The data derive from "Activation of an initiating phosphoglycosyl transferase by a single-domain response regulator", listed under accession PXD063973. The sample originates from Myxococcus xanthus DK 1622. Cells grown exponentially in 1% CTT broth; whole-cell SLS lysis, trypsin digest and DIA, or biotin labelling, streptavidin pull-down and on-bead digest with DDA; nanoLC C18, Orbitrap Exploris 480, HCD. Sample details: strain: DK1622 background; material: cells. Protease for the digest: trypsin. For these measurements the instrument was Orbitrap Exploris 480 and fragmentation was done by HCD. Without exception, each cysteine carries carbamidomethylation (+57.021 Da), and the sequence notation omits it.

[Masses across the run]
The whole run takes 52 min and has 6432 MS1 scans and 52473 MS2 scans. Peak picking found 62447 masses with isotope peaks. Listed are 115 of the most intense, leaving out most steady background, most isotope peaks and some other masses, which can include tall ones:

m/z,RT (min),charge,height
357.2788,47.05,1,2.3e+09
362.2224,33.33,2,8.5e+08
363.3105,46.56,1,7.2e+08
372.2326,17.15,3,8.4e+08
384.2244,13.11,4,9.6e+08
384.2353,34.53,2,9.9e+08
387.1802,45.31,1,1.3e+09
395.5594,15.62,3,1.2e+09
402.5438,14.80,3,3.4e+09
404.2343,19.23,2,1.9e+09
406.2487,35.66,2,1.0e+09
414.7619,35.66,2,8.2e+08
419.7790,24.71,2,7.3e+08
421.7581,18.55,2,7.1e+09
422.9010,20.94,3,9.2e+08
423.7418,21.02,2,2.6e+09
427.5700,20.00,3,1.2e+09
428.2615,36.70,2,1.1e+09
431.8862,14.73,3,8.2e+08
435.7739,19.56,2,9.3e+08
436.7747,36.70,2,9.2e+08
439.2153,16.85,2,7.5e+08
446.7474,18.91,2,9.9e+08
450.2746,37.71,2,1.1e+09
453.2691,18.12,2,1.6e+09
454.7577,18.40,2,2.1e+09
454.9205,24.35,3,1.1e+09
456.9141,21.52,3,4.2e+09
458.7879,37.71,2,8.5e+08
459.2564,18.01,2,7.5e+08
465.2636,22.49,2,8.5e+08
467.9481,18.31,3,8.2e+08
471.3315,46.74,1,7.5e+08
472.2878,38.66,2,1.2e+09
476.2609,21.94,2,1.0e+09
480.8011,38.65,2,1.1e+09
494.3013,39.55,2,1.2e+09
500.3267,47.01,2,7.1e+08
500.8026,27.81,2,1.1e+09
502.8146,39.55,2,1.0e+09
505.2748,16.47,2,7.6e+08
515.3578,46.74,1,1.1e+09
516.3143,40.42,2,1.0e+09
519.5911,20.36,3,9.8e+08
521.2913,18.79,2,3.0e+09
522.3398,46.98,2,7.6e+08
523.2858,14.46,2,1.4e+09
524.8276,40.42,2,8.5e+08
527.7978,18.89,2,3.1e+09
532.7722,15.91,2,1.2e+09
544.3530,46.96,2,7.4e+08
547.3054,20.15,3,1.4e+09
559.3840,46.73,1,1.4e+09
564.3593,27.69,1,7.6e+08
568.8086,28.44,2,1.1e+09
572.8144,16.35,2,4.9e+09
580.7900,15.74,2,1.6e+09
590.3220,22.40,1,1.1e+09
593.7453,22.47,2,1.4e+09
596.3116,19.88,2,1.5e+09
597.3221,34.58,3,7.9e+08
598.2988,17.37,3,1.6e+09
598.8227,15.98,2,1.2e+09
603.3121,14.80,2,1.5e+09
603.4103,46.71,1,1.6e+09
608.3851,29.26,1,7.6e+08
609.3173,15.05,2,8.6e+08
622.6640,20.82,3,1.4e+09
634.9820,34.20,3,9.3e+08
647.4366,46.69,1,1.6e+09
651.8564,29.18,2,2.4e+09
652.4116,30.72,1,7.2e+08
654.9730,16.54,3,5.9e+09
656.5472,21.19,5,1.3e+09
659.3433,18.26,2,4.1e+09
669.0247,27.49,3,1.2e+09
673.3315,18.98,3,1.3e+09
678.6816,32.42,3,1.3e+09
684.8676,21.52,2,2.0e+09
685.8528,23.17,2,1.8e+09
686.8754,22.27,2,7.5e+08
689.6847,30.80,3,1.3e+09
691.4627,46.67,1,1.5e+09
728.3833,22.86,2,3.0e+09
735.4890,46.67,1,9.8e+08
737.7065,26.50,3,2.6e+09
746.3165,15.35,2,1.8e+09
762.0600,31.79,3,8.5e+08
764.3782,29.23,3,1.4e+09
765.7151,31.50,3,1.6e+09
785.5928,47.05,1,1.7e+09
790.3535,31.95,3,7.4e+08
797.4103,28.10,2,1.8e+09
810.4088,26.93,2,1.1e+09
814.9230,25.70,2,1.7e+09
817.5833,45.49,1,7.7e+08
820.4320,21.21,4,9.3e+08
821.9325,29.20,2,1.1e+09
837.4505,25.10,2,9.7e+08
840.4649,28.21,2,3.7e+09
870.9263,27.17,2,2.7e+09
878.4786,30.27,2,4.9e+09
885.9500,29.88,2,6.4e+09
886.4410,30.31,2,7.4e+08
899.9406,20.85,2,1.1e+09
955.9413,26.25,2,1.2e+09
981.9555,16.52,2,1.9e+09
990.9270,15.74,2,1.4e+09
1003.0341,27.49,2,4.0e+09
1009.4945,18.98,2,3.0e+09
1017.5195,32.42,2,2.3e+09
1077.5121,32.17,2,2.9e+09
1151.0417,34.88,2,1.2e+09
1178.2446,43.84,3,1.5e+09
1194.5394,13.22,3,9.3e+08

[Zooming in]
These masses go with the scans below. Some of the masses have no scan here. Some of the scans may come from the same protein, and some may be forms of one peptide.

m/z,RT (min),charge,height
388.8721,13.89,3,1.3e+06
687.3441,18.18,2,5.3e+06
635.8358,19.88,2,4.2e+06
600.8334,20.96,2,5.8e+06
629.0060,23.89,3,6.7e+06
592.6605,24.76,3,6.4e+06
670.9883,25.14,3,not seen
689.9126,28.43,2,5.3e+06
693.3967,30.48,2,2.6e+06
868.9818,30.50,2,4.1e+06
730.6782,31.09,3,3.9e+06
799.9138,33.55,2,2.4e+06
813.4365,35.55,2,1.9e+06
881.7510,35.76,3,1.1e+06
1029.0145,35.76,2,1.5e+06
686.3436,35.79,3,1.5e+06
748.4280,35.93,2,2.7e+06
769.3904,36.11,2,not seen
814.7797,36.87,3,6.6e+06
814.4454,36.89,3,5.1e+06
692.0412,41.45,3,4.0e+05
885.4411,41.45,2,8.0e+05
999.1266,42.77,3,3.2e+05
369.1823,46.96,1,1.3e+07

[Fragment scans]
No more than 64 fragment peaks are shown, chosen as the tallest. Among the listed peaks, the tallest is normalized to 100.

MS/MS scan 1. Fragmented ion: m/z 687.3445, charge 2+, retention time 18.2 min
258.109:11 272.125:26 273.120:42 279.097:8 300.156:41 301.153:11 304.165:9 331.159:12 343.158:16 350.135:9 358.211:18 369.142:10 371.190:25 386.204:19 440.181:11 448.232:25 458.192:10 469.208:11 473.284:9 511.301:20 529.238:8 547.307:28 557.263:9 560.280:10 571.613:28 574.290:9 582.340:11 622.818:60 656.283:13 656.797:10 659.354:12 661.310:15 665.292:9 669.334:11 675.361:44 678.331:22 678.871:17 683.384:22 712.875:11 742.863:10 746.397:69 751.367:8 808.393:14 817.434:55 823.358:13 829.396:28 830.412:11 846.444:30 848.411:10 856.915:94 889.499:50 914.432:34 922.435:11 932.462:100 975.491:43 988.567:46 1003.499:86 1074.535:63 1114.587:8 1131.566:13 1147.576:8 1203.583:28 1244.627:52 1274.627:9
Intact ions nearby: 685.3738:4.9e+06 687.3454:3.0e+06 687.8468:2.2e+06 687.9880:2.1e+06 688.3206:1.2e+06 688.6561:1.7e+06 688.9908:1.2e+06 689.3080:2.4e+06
Leading candidate: VAEAADAAQVCLR
ID confidence: very high
Protein: Adventurous gliding motility protein AgmK (agmK, Q1D2V1)
Ions assigned:
  448.232 y3 +CLR
  547.307 y4 +V
  675.361 y5 +Q
  746.397 y6 +A
  817.434 y7 +A
  932.462 y8 +D
  1003.499 y9 +A
  1074.535 y10 +A
  1203.583 y11 +E
  1274.627 y12 +A
  300.156 b3 +VAE
  371.190 b4 +A
  557.263 b6 +AD
  258.109 AAD internal
  272.125 AEA internal
  343.158 AEAA internal

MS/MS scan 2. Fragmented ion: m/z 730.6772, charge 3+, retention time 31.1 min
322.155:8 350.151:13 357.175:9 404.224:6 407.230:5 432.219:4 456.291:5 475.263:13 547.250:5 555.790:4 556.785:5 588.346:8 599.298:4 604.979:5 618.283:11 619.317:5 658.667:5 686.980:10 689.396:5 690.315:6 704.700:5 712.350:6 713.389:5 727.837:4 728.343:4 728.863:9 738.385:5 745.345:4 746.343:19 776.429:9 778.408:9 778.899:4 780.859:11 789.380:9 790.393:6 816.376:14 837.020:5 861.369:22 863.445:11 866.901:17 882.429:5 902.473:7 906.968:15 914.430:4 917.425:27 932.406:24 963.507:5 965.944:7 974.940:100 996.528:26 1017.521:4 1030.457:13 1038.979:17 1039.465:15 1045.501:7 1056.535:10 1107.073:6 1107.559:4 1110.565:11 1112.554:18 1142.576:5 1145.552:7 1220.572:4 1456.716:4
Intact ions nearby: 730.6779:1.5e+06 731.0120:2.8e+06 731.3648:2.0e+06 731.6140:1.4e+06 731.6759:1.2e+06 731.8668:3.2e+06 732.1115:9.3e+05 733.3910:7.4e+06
Leading candidate: FVEQADVLDQLADGAADEGAR
ID confidence: high
Protein: Adventurous gliding motility protein AgmK (agmK, Q1D2V1)
Ions assigned:
  432.219 y4
  547.250 y5 +D
  618.283 y6 +A
  746.343 y8 +GA
  861.369 y9 +D
  932.406 y10 +A
  1045.501 y11 +L
  690.315 b6
  789.380 b7 +V
  902.473 b8 +L
  1145.552 b10 +DQ
  728.343 y8-H2O

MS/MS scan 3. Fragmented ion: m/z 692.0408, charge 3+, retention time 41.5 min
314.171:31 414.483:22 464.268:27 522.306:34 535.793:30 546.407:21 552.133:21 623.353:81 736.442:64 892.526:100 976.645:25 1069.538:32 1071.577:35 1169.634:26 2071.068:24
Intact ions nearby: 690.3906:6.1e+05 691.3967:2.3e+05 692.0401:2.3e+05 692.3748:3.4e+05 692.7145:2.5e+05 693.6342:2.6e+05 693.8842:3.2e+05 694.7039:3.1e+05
Leading candidate: ALELEPDAETLGVLTALYR
ID confidence: high
Protein: Adventurous gliding motility protein AgmK (agmK, Q1D2V1)
Ions assigned:
  522.306 y4
  623.353 y5 +T
  736.442 y6 +L
  892.526 y8 +GV
  314.171 b3 +ALE

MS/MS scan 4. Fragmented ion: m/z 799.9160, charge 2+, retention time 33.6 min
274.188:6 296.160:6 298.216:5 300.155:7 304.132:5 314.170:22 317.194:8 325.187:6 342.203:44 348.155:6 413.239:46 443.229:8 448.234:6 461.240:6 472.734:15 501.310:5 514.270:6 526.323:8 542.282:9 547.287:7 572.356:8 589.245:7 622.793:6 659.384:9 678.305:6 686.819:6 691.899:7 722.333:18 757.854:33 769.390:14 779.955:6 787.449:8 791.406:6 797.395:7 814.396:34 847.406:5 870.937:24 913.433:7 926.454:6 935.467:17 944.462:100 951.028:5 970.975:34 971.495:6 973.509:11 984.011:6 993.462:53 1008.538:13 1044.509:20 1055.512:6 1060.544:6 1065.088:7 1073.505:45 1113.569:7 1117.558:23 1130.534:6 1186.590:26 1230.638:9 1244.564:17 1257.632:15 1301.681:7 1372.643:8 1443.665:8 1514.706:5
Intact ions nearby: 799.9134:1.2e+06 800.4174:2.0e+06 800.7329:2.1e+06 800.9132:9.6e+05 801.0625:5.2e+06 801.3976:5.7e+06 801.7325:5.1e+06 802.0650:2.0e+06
Leading candidate: DLLAIEPGNLDCLR
ID confidence: high
Protein: Adventurous gliding motility protein AgmK (agmK, Q1D2V1)
Ions assigned:
  448.234 y3 +CLR
  847.406 y7
  944.462 y8 +P
  472.734 y8 2+
  1073.505 y9 +E
  1186.590 y10 +I
  1257.632 y11 +A
  342.203 b3 +DLL
  413.239 b4 +A
  526.323 b5 +I
  926.454 y8-H2O
  791.406 precursor-NH3 2+
  296.160 AIE-H2O internal
  314.170 AIE internal

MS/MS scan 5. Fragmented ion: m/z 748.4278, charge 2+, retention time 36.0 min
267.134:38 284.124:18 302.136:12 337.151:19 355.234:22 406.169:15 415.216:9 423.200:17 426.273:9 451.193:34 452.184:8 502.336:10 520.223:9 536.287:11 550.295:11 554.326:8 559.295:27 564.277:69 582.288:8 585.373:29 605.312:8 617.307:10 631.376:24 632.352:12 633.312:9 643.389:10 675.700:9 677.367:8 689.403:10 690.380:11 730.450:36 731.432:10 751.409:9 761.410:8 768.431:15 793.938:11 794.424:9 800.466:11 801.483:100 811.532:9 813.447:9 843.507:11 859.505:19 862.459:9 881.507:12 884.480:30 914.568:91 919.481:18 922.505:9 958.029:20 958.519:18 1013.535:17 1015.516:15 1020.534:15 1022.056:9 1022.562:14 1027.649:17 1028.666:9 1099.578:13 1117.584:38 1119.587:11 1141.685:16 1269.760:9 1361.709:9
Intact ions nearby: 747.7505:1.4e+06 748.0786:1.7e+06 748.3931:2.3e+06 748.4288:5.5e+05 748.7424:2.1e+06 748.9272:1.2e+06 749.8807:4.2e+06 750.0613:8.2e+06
Leading candidate: EPQNLLAVETLLR
ID confidence: very high
Protein: Adventurous gliding motility protein AgmK (agmK, Q1D2V1)
Ions assigned:
  502.336 y4
  631.376 y5 +E
  730.450 y6 +V
  801.483 y7 +A
  914.568 y8 +L
  1027.649 y9 +L
  1141.685 y10 +N
  1269.760 y11 +Q
  582.288 b5
  337.151 b3-H2O
  451.193 b4-H2O
  452.184 b4-NH3
  564.277 b5-H2O
  677.367 b6-H2O

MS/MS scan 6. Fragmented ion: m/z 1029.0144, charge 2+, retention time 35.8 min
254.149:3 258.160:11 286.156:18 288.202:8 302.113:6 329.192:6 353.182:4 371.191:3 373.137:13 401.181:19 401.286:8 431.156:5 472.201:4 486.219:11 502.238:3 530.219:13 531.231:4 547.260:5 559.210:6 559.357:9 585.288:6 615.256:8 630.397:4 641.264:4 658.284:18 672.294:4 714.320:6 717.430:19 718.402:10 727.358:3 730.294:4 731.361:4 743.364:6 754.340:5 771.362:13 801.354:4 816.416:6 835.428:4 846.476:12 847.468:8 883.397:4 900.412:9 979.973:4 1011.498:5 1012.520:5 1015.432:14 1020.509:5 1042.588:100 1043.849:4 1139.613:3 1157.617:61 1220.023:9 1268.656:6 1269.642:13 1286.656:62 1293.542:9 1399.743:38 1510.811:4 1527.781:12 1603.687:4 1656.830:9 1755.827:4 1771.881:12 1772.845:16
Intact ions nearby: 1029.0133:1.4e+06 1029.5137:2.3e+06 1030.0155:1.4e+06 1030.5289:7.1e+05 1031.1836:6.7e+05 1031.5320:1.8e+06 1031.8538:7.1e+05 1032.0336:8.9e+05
Leading candidate: VWDEQLEDPVESASALLR
ID confidence: very high
Protein: Adventurous gliding motility protein AgmK (agmK, Q1D2V1)
Ions assigned:
  288.202 y2 +LR
  401.286 y3 +L
  559.357 y5 +SA
  630.397 y6 +A
  717.430 y7 +S
  846.476 y8 +E
  1042.588 y10 +PV
  1157.617 y11 +D
  1286.656 y12 +E
  1399.743 y13 +L
  1527.781 y14 +Q
  1656.830 y15 +E
  1771.881 y16 +D
  286.156 b2 +VW
  401.181 b3 +D
  530.219 b4 +E
  658.284 b5 +Q
  771.362 b6 +L
  900.412 b7 +E
  1015.432 b8 +D
  1139.613 y11-H2O
  1268.656 y12-H2O
  1269.642 y12-NH3
  641.264 b5-NH3
  754.340 b6-NH3
  883.397 b7-NH3
  258.160 a2
  1020.509 precursor-NH3 2+
  302.113 WD internal
  353.182 EQL-H2O internal
  371.191 EQL internal
  373.137 DEQ internal
  431.156 WDE internal
  486.219 DEQL internal
  559.210 WDEQ internal

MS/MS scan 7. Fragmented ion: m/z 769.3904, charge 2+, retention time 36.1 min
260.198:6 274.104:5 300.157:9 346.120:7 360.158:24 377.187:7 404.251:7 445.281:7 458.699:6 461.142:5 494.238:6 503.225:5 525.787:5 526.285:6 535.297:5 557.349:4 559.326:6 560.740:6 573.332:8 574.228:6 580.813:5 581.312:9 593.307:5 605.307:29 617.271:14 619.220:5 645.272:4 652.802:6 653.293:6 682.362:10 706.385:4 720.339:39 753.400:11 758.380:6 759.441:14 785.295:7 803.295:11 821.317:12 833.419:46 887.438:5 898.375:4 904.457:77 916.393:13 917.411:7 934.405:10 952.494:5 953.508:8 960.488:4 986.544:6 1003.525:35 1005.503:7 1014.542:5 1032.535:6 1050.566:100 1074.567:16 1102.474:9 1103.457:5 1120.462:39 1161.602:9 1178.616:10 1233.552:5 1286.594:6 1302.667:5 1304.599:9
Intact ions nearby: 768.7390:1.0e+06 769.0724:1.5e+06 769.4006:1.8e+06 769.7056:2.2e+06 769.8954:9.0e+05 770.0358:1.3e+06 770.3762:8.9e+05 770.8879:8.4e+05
Leading candidate: DMLQPSLAFMSAVK
ID confidence: very high
Protein: Adventurous gliding motility protein AgmK (agmK, Q1D2V1)
Ions assigned:
  404.251 y4
  535.297 y5 +M
  682.362 y6 +F
  753.400 y7 +A
  953.508 y9 +SL
  1050.566 y10 +P
  525.787 y10 2+
  1178.616 y11 +Q
  360.158 b3 +DML
  1161.602 y11-NH3
  580.813 y11-H2O 2+
  581.312 y11-NH3 2+
  526.285 y10 2+ iso1

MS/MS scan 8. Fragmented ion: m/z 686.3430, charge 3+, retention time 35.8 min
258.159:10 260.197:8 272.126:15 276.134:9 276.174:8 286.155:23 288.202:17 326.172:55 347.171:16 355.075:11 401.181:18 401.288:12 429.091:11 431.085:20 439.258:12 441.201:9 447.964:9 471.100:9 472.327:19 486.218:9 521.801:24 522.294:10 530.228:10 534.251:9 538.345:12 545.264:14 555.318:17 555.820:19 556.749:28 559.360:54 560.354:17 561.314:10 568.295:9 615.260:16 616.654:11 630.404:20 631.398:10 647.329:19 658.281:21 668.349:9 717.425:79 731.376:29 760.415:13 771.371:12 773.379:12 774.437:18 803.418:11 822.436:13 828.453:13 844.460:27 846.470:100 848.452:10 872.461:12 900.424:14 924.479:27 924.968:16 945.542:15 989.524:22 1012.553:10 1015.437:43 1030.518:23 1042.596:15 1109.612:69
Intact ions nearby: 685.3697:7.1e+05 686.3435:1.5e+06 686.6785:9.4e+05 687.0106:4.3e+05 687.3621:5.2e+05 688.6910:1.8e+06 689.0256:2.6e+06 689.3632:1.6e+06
The same neutral mass as scan 6, at another charge and at about the same time. The peaks in common include scan 6's b8, y2, y3, y5, y6, y7, y8 and y10.
Leading candidate: VWDEQLEDPVESASALLR
ID confidence: very high
Protein: Adventurous gliding motility protein AgmK (agmK, Q1D2V1)
Ions assigned:
  288.202 y2 +LR
  401.288 y3 +L
  472.327 y4 +A
  559.360 y5 +S
  630.404 y6 +A
  717.425 y7 +S
  846.470 y8 +E
  945.542 y9 +V
  1042.596 y10 +P
  521.801 y10 2+
  286.155 b2 +VW
  401.181 b3 +D
  530.228 b4 +E
  658.281 b5 +Q
  771.371 b6 +L
  900.424 b7 +E
  1015.437 b8 +D
  828.453 y8-H2O
  258.159 a2
  326.172 PVE internal
  441.201 EDPV internal
  486.218 DEQL internal

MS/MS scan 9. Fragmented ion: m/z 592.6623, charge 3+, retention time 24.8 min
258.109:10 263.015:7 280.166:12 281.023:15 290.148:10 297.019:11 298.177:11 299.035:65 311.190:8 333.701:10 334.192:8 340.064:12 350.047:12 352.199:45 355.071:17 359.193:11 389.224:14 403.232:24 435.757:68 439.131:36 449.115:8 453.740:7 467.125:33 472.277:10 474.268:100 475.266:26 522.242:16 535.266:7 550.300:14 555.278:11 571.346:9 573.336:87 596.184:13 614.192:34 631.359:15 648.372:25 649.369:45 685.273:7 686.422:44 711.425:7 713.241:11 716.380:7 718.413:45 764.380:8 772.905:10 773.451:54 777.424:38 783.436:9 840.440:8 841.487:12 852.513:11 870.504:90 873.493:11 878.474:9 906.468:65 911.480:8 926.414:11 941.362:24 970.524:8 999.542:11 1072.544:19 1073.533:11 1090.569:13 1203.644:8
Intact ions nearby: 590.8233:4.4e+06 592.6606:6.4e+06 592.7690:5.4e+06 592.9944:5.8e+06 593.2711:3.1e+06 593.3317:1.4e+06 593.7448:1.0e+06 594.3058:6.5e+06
Leading candidate: TLHPTVQEPSLVALDR
ID confidence: very high
Protein: Adventurous gliding motility protein AgmK (agmK, Q1D2V1)
Ions assigned:
  290.148 y2 +DR
  403.232 y3 +L
  474.268 y4 +A
  573.336 y5 +V
  686.422 y6 +L
  773.451 y7 +S
  870.504 y8 +P
  435.757 y8 2+
  999.542 y9 +E
  352.199 b3 +TLH
  550.300 b5 +PT
  649.369 b6 +V
  777.424 b7 +Q
  906.468 b8 +E
  453.740 b8 2+
  1090.569 b10 +PS
  1203.644 b11 +L
  772.905 y14-NH3 2+
  334.192 b3-H2O
  631.359 b6-H2O
  1072.544 b10-H2O
  1073.533 b10-NH3
  878.474 a8
  258.109 QE internal
  280.166 PTV-H2O internal
  298.177 PTV internal
  555.278 PTVQE internal

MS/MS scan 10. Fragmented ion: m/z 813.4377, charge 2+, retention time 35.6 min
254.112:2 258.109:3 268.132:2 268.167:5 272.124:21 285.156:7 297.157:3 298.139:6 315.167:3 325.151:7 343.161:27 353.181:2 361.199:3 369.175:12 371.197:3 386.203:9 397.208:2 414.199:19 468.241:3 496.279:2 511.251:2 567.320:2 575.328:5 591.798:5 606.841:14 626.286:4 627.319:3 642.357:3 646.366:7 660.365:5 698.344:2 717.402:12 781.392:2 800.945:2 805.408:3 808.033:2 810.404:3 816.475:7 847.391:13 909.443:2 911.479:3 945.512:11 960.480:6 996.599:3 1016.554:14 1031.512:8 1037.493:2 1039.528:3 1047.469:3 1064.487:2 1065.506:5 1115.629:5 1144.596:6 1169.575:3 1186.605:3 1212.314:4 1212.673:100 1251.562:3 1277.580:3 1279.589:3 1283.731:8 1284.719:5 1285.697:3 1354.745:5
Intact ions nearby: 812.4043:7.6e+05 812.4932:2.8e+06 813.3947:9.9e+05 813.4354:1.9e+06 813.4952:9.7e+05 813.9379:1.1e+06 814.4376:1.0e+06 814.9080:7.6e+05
Leading candidate: AAEAAPVAEVAATIWR
ID confidence: very high
Protein: Adventurous gliding motility protein AgmK (agmK, Q1D2V1)
Ions assigned:
  361.199 y2 +WR
  575.328 y4 +TI
  646.366 y5 +A
  717.402 y6 +A
  816.475 y7 +V
  945.512 y8 +E
  1016.554 y9 +A
  1115.629 y10 +V
  1212.673 y11 +P
  606.841 y11 2+
  642.357 y12 2+ +A
  1354.745 y13 +A
  272.124 b3 +AAE
  343.161 b4 +A
  414.199 b5 +A
  511.251 b6 +P
  810.404 b9 +VAE
  254.112 b3-H2O
  325.151 b4-H2O
  315.167 a4
  386.203 a5
  268.167 APV internal
  369.175 EAAP internal
  397.208 PVAE internal
  496.279 PVAEV internal
Apparently also in the isolation window: EQLLLALPMNAVCR (2+, m/z 814.44): b2 258.109, y7 847.391, y8 960.480, y9 1031.512, y10 1144.596

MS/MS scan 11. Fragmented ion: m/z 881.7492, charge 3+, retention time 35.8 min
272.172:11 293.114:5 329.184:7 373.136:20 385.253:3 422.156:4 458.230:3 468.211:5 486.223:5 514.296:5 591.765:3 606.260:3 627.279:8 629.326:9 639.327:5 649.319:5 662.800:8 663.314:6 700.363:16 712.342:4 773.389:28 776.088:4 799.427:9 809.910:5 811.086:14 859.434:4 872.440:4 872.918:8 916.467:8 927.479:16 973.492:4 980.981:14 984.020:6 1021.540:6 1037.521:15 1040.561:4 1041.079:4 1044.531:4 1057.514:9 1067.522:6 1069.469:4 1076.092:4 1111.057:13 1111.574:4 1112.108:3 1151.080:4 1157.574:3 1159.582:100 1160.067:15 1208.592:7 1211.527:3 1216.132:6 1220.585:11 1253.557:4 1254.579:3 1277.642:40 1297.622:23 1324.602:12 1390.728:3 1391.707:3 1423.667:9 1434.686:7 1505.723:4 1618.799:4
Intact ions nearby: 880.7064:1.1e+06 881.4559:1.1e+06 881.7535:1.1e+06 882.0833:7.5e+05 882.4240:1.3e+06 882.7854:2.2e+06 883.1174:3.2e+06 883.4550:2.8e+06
Leading candidate: LADETGSHEELAAVYEEVADELPR
ID confidence: high
Protein: Adventurous gliding motility protein AgmK (agmK, Q1D2V1)
Ions assigned:
  272.172 y2 +PR
  385.253 y3 +L
  514.296 y4 +E
  629.326 y5 +D
  700.363 y6 +A
  799.427 y7 +V
  1057.514 y9 +EE
  1220.585 y10 +Y
  591.765 b11 2+
  1253.557 b12 +A
  627.279 b12 2+
  1324.602 b13 +A
  662.800 b13 2+
  1423.667 b14 +V
  712.342 b14 2+
  422.156 YEE internal

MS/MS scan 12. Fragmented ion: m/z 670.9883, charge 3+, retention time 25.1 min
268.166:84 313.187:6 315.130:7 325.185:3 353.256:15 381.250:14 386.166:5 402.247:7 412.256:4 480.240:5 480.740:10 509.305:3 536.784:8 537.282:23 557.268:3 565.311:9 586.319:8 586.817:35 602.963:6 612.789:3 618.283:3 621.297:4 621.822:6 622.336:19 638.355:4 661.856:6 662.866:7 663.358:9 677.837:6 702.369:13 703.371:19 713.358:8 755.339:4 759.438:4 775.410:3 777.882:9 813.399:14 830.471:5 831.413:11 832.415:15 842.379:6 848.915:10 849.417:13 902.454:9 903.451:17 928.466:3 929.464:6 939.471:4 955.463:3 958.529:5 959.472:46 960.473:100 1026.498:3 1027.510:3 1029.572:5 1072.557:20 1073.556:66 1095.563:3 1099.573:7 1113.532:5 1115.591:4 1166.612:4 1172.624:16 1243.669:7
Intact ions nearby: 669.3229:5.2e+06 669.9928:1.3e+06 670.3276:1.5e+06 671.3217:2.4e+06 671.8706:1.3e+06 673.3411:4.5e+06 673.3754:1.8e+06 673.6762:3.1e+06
Leading candidate: DAQAAEALQSALSHGAEEGR
ID confidence: high
Protein: Adventurous gliding motility protein AgmK (agmK, Q1D2V1)
Ions assigned:
  618.283 y6
  755.339 y7 +H
  842.379 y8 +S
  955.463 y9 +L
  1026.498 y10 +A
  1113.532 y11 +S
  557.268 y11 2+
  621.297 y12 2+ +Q
  677.837 y13 2+ +L
  713.358 y14 2+ +A
  777.882 y15 2+ +E
  813.399 y16 2+ +A
  848.915 y17 2+ +A
  315.130 b3 +DAQ
  386.166 b4 +A
  612.789 y12-NH3 2+
  939.471 y19-H2O 2+
  849.417 y17 2+ iso1
  1027.510 y10 iso1

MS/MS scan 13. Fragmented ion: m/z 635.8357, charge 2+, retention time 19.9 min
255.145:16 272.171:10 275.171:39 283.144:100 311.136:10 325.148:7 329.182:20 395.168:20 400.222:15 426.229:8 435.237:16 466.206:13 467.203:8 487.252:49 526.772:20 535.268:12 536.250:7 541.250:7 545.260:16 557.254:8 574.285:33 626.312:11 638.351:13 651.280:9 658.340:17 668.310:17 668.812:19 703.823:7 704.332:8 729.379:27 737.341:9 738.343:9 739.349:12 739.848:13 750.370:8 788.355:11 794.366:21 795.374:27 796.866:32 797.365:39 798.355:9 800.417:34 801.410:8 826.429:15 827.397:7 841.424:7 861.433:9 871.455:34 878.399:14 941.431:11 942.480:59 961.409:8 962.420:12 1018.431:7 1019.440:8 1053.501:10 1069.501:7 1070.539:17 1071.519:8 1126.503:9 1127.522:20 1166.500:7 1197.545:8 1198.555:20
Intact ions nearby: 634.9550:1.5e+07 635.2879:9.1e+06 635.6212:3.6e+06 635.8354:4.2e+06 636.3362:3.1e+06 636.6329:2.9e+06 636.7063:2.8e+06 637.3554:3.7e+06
Leading candidate: SLQAAAALADDPK
ID confidence: very high
Protein: Adventurous gliding motility protein AgmK (agmK, Q1D2V1)
Ions assigned:
  545.260 y5
  658.340 y6 +L
  729.379 y7 +A
  800.417 y8 +A
  871.455 y9 +A
  942.480 y10 +A
  1070.539 y11 +Q
  329.182 b3 +SLQ
  400.222 b4 +A
  526.772 y11-H2O 2+
Apparently also in the isolation window: FYDAAHAGQFGYSPDAGK (3+, m/z 634.62): y3 275.171, y5 487.252, y6 574.285, y8 794.366, y10 1069.501

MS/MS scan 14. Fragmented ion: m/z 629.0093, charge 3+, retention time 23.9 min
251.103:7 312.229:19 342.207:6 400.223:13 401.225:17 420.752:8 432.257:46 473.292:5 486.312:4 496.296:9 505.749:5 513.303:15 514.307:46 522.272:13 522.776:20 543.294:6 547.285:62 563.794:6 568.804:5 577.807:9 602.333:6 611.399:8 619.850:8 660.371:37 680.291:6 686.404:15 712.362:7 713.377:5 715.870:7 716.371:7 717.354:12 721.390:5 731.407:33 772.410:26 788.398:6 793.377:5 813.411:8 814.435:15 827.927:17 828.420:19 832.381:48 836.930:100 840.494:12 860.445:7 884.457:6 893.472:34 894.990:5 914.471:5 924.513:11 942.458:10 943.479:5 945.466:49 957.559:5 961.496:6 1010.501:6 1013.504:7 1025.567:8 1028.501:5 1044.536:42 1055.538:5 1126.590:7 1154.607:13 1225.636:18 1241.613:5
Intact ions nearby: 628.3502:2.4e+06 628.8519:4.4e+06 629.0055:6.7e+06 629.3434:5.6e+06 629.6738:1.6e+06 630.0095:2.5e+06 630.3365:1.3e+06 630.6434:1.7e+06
Leading candidate: VLELRPTDTEALDGTVR
ID confidence: high
Protein: Adventurous gliding motility protein AgmK (agmK, Q1D2V1)
Ions assigned:
  432.257 y4
  547.285 y5 +D
  660.371 y6 +L
  731.407 y7 +A
  860.445 y8 +E
  961.496 y9 +T
  715.870 y13 2+
  772.410 y14 2+ +L
  836.930 y15 2+ +E
  893.472 y16 2+ +L
  342.207 b3 +VLE
  924.513 b8
  1025.567 b9 +T
  1154.607 b10 +E
  577.807 b10 2+
  1225.636 b11 +A
  943.479 y9-H2O
  827.927 y15-H2O 2+
  828.420 y15-NH3 2+
  568.804 b10-H2O 2+
  716.371 y13 2+ iso1

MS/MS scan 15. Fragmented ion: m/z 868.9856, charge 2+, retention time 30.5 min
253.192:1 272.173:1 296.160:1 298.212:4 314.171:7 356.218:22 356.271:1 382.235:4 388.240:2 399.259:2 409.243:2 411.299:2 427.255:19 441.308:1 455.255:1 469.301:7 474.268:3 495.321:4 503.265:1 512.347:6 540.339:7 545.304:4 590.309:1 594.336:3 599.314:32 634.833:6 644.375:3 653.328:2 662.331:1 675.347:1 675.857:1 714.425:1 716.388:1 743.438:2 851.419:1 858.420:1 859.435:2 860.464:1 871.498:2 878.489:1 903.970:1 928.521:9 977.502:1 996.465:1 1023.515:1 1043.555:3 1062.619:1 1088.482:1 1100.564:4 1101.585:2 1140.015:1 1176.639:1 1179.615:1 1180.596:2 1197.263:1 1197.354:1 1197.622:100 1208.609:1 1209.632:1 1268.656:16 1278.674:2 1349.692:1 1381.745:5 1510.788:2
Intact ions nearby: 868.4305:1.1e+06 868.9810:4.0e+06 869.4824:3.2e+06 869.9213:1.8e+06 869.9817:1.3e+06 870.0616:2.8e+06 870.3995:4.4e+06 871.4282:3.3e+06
Leading candidate: LLELAPGDGQVVAGLER
ID confidence: high
Protein: Adventurous gliding motility protein AgmK (agmK, Q1D2V1)
Ions assigned:
  474.268 y4
  545.304 y5 +A
  644.375 y6 +V
  743.438 y7 +V
  871.498 y8 +Q
  928.521 y9 +G
  1043.555 y10 +D
  1100.564 y11 +G
  1197.622 y12 +P
  599.314 y12 2+
  1268.656 y13 +A
  634.833 y13 2+
  1381.745 y14 +L
  1510.788 y15 +E
  356.218 b3 +LLE
  469.301 b4 +L
  540.339 b5 +A
  1179.615 y12-H2O
  1180.596 y12-NH3
  590.309 y12-H2O 2+
  977.502 b10-NH3
  441.308 a4
  512.347 a5
  860.464 precursor-NH3 2+
  296.160 ELA-H2O internal
  314.171 ELA internal
  427.255 LELA internal

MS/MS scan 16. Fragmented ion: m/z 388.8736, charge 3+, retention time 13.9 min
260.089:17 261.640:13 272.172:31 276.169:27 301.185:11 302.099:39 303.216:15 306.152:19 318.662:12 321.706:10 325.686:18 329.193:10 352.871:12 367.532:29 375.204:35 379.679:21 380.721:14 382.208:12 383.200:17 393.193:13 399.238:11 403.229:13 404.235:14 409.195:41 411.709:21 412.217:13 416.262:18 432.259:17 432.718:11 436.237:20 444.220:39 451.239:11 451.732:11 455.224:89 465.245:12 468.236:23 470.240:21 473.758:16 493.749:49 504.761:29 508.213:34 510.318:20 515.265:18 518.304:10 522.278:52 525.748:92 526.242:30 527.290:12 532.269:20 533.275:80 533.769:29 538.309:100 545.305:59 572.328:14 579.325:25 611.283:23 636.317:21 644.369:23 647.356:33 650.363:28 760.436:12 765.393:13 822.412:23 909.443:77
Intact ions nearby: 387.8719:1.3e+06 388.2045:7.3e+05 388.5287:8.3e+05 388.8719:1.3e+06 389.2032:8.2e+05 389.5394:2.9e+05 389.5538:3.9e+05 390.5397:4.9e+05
Leading candidate: VGVSGDAFERK
ID confidence: very high
Protein: Adventurous gliding motility protein AgmK (agmK, Q1D2V1)
Ions assigned:
  303.216 y2 +RK
  432.259 y3 +E
  579.325 y4 +F
  650.363 y5 +A
  325.686 y5 2+
  765.393 y6 +D
  383.200 y6 2+
  822.412 y7 +G
  411.709 y7 2+
  909.443 y8 +S
  455.224 y8 2+
  504.761 y9 2+ +V
  533.275 y10 2+ +G
  382.208 b5-H2O
  260.089 SGD internal

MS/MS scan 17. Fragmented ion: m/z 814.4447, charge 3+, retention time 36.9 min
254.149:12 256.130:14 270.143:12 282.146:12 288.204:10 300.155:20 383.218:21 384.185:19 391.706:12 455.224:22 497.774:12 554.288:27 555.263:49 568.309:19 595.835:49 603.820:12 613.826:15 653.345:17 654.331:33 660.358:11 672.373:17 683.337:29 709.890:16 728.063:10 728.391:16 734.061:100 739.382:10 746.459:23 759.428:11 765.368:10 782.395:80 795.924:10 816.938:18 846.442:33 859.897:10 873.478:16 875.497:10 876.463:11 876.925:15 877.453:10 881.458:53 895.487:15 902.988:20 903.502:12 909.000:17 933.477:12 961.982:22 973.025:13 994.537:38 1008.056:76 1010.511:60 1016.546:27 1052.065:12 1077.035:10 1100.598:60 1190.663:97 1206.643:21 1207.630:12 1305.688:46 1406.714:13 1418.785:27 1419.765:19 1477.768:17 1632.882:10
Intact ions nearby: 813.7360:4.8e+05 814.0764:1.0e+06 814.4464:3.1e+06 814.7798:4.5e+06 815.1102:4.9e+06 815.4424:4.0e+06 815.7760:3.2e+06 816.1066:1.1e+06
Leading candidate: AAVPASGAALDVLDPVLVQVGDHAR
ID confidence: very high
Protein: Adventurous gliding motility protein AgmK (agmK, Q1D2V1)
Ions assigned:
  383.218 y3 +HAR
  555.263 y5 +GD
  654.331 y6 +V
  782.395 y7 +Q
  881.458 y8 +V
  994.537 y9 +L
  497.774 y9 2+
  1190.663 y11 +PV
  595.835 y11 2+
  1305.688 y12 +D
  653.345 y12 2+
  1418.785 y13 +L
  709.890 y13 2+
  759.428 y14 2+ +V
  1632.882 y15 +D
  816.938 y15 2+
  873.478 y16 2+ +L
  909.000 y17 2+ +A
  973.025 y19 2+ +GA
  1016.546 y20 2+ +S
  1052.065 y21 2+ +A
  1100.598 y22 2+ +P
  734.061 y22 3+
  554.288 b7
  765.368 y7-NH3
  256.130 PAS internal
  384.185 PASGA internal
  455.224 PASGAA internal
Apparently also in the isolation window: EAVEPLITLATDDTVEPFLNKK (3+, m/z 815.10): b3 300.155, y6 746.459, y7 875.497, y12 1406.714

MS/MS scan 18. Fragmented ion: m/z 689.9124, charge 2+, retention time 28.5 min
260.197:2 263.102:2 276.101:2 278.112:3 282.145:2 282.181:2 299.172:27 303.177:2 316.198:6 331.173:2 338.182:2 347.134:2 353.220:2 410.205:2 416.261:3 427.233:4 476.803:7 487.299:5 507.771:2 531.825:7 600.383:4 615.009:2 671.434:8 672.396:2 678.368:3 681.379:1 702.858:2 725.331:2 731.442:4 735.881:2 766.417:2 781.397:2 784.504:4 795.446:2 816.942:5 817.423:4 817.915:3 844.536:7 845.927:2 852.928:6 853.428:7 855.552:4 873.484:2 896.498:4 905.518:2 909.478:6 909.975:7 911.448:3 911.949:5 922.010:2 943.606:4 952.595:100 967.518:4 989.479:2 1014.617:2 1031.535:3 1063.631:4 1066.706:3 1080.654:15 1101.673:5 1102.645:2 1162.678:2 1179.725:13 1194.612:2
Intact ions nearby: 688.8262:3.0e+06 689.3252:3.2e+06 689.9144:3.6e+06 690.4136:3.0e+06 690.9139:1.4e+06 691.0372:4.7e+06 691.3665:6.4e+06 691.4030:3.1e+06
Leading candidate: AQVQPALALALQR
ID confidence: very high
Protein: Adventurous gliding motility protein AgmK (agmK, Q1D2V1)
Ions assigned:
  303.177 y2 +QR
  416.261 y3 +L
  487.299 y4 +A
  600.383 y5 +L
  784.504 y7 +LA
  952.595 y9 +PA
  476.803 y9 2+
  1080.654 y10 +Q
  1179.725 y11 +V
  299.172 b3 +AQV
  427.233 b4 +Q
  1063.631 y10-NH3
  282.145 b3-NH3
  410.205 b4-NH3
  282.181 PAL internal
  353.220 PALA internal

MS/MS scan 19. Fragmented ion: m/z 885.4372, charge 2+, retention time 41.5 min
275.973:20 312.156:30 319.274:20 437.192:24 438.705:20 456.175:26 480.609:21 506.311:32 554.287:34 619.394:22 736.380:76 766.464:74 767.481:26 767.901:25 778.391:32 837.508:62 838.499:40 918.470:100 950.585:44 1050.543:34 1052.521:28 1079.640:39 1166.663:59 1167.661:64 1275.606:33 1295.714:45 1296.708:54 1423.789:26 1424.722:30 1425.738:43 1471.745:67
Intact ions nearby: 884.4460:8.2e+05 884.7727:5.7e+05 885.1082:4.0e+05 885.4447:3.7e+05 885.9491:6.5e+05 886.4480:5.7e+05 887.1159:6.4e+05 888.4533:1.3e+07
Leading candidate: ESQEESELAFLALFR at M+1
ID confidence: high
Protein: Adventurous gliding motility protein AgmK (agmK, Q1D2V1)
Ions assigned:
  506.311 y4
  619.394 y5 +L
  766.464 y6 +F
  837.508 y7 +A
  950.585 y8 +L
  1079.640 y9 +E
  1166.663 y10 +S
  1295.714 y11 +E
  767.901 y13-H2O 2+
  456.175 b4-H2O
  1167.661 y10 iso1
  1296.708 y11 iso1

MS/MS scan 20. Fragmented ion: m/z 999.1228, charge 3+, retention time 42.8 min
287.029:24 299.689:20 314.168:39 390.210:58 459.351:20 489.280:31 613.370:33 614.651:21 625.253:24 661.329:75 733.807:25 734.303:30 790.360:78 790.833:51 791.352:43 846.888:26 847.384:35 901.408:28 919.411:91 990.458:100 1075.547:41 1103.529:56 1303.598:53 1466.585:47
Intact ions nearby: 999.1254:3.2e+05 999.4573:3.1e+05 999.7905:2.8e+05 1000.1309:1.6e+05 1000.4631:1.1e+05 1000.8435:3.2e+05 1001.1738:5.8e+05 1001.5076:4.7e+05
Leading candidate: QAAEDADSLDSYAEIIAELAEEGDVGSAR
ID confidence: high
Protein: Adventurous gliding motility protein AgmK (agmK, Q1D2V1)
Ions assigned:
  390.210 y4
  489.280 y5 +V
  661.329 y7 +GD
  790.360 y8 +E
  919.411 y9 +E
  990.458 y10 +A
  1103.529 y11 +L
  1303.598 y13 +AE
  1466.585 b14
  901.408 y9-H2O

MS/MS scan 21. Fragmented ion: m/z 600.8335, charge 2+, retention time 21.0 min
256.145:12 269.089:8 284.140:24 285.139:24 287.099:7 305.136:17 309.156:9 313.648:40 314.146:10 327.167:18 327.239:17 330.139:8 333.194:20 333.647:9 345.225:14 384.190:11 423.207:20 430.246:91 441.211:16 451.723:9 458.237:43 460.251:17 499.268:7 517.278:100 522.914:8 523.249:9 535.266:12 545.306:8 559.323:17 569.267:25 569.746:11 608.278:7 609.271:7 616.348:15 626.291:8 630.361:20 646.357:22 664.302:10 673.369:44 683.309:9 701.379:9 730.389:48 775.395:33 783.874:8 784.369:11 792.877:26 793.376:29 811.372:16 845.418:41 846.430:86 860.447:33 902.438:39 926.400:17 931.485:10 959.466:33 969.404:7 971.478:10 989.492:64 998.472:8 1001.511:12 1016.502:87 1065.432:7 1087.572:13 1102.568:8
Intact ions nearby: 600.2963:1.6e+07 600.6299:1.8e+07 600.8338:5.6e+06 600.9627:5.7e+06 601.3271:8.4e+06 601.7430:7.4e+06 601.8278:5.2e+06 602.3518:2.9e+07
Leading candidate: LAGLAETQLER
ID confidence: high
Protein: Adventurous gliding motility protein AgmK (agmK, Q1D2V1)
Ions assigned:
  545.306 y4
  646.357 y5 +T
  775.395 y6 +E
  846.430 y7 +A
  1087.572 y10 +AGL
Apparently also in the isolation window: M[+15.9949]EDFESSWR (2+, m/z 601.74): y4 535.266, y5 664.302, y6 811.372, y7 926.400

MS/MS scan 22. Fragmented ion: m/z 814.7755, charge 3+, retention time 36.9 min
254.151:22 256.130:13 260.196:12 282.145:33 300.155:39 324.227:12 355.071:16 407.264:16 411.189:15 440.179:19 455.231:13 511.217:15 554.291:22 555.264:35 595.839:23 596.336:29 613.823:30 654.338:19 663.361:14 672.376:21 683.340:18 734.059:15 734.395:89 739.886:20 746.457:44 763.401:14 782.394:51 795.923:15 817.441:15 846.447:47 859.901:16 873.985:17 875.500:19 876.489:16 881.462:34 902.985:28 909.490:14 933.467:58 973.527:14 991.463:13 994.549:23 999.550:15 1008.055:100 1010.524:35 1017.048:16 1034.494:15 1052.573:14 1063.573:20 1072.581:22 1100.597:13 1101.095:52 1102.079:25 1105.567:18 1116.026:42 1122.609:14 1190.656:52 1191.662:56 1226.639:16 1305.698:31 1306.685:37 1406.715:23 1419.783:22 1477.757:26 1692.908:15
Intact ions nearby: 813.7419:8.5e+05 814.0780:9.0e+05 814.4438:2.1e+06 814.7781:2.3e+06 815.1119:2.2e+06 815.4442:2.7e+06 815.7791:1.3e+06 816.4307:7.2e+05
Leading candidate: none found

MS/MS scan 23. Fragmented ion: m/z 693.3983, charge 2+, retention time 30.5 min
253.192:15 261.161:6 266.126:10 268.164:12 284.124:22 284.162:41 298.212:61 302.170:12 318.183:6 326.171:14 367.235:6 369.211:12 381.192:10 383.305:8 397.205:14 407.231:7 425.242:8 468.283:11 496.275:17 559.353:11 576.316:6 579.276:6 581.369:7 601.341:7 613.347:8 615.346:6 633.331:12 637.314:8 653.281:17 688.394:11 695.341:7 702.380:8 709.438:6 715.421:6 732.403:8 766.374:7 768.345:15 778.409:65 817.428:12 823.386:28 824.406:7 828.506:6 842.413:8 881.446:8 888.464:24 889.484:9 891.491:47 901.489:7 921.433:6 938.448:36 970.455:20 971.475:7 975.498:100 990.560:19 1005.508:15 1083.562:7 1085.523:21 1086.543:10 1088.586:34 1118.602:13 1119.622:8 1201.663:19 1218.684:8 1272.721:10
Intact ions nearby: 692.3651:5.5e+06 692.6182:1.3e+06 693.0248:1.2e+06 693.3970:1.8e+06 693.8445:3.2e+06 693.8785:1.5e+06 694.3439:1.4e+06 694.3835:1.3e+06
Leading candidate: IALISAEEGLELK
ID confidence: very high
Protein: Adventurous gliding motility protein AgmK (agmK, Q1D2V1)
Ions assigned:
  559.353 y5
  688.394 y6 +E
  817.428 y7 +E
  888.464 y8 +A
  975.498 y9 +S
  1088.586 y10 +I
  1201.663 y11 +L
  601.341 y11 2+
  1272.721 y12 +A
  298.212 b3 +IAL

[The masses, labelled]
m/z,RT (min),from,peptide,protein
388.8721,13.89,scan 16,VGVSGDAFERK,agmK
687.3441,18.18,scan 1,VAEAADAAQVCLR,agmK
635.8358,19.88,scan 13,SLQAAAALADDPK,agmK
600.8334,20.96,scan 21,LAGLAETQLER,agmK
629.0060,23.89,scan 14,VLELRPTDTEALDGTVR,agmK
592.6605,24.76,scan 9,TLHPTVQEPSLVALDR,agmK
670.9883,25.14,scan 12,DAQAAEALQSALSHGAEEGR,agmK
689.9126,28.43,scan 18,AQVQPALALALQR,agmK
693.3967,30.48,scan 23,IALISAEEGLELK,agmK
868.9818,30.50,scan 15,LLELAPGDGQVVAGLER,agmK
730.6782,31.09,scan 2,FVEQADVLDQLADGAADEGAR,agmK
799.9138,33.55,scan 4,DLLAIEPGNLDCLR,agmK
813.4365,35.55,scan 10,AAEAAPVAEVAATIWR,agmK
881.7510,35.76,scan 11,LADETGSHEELAAVYEEVADELPR,agmK
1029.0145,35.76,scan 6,VWDEQLEDPVESASALLR,agmK
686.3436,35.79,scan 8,VWDEQLEDPVESASALLR,agmK
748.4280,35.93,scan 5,EPQNLLAVETLLR,agmK
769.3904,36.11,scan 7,DMLQPSLAFMSAVK,agmK
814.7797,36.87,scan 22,no label,-
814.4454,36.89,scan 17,AAVPASGAALDVLDPVLVQVGDHAR,agmK
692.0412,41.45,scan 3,ALELEPDAETLGVLTALYR,agmK
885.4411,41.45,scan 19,ESQEESELAFLALFR at M+1,agmK
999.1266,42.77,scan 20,QAAEDADSLDSYAEIIAELAEEGDVGSAR,agmK
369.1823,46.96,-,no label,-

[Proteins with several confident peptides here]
- Scans 1, 2, 3, 4, 5, 6, 7, 8, 9, 10, 11, 12, 13, 14, 15, 16, 17, 18, 19, 20, 21 and 23: 21 peptides of Adventurous gliding motility protein AgmK (agmK, Q1D2V1). These scans cover residues 260-288, 327-339, 400-410, 658-677, 848-876, 903-916, 1068-1092, 1123-1136, 1303-1323, 1350-1366, 1816-1832, 1923-1935, 1980-1992, 2011-2021, 2032-2046, 2085-2097, 2121-2136, 2570-2593 and 2679-2715 of its 3822 residues.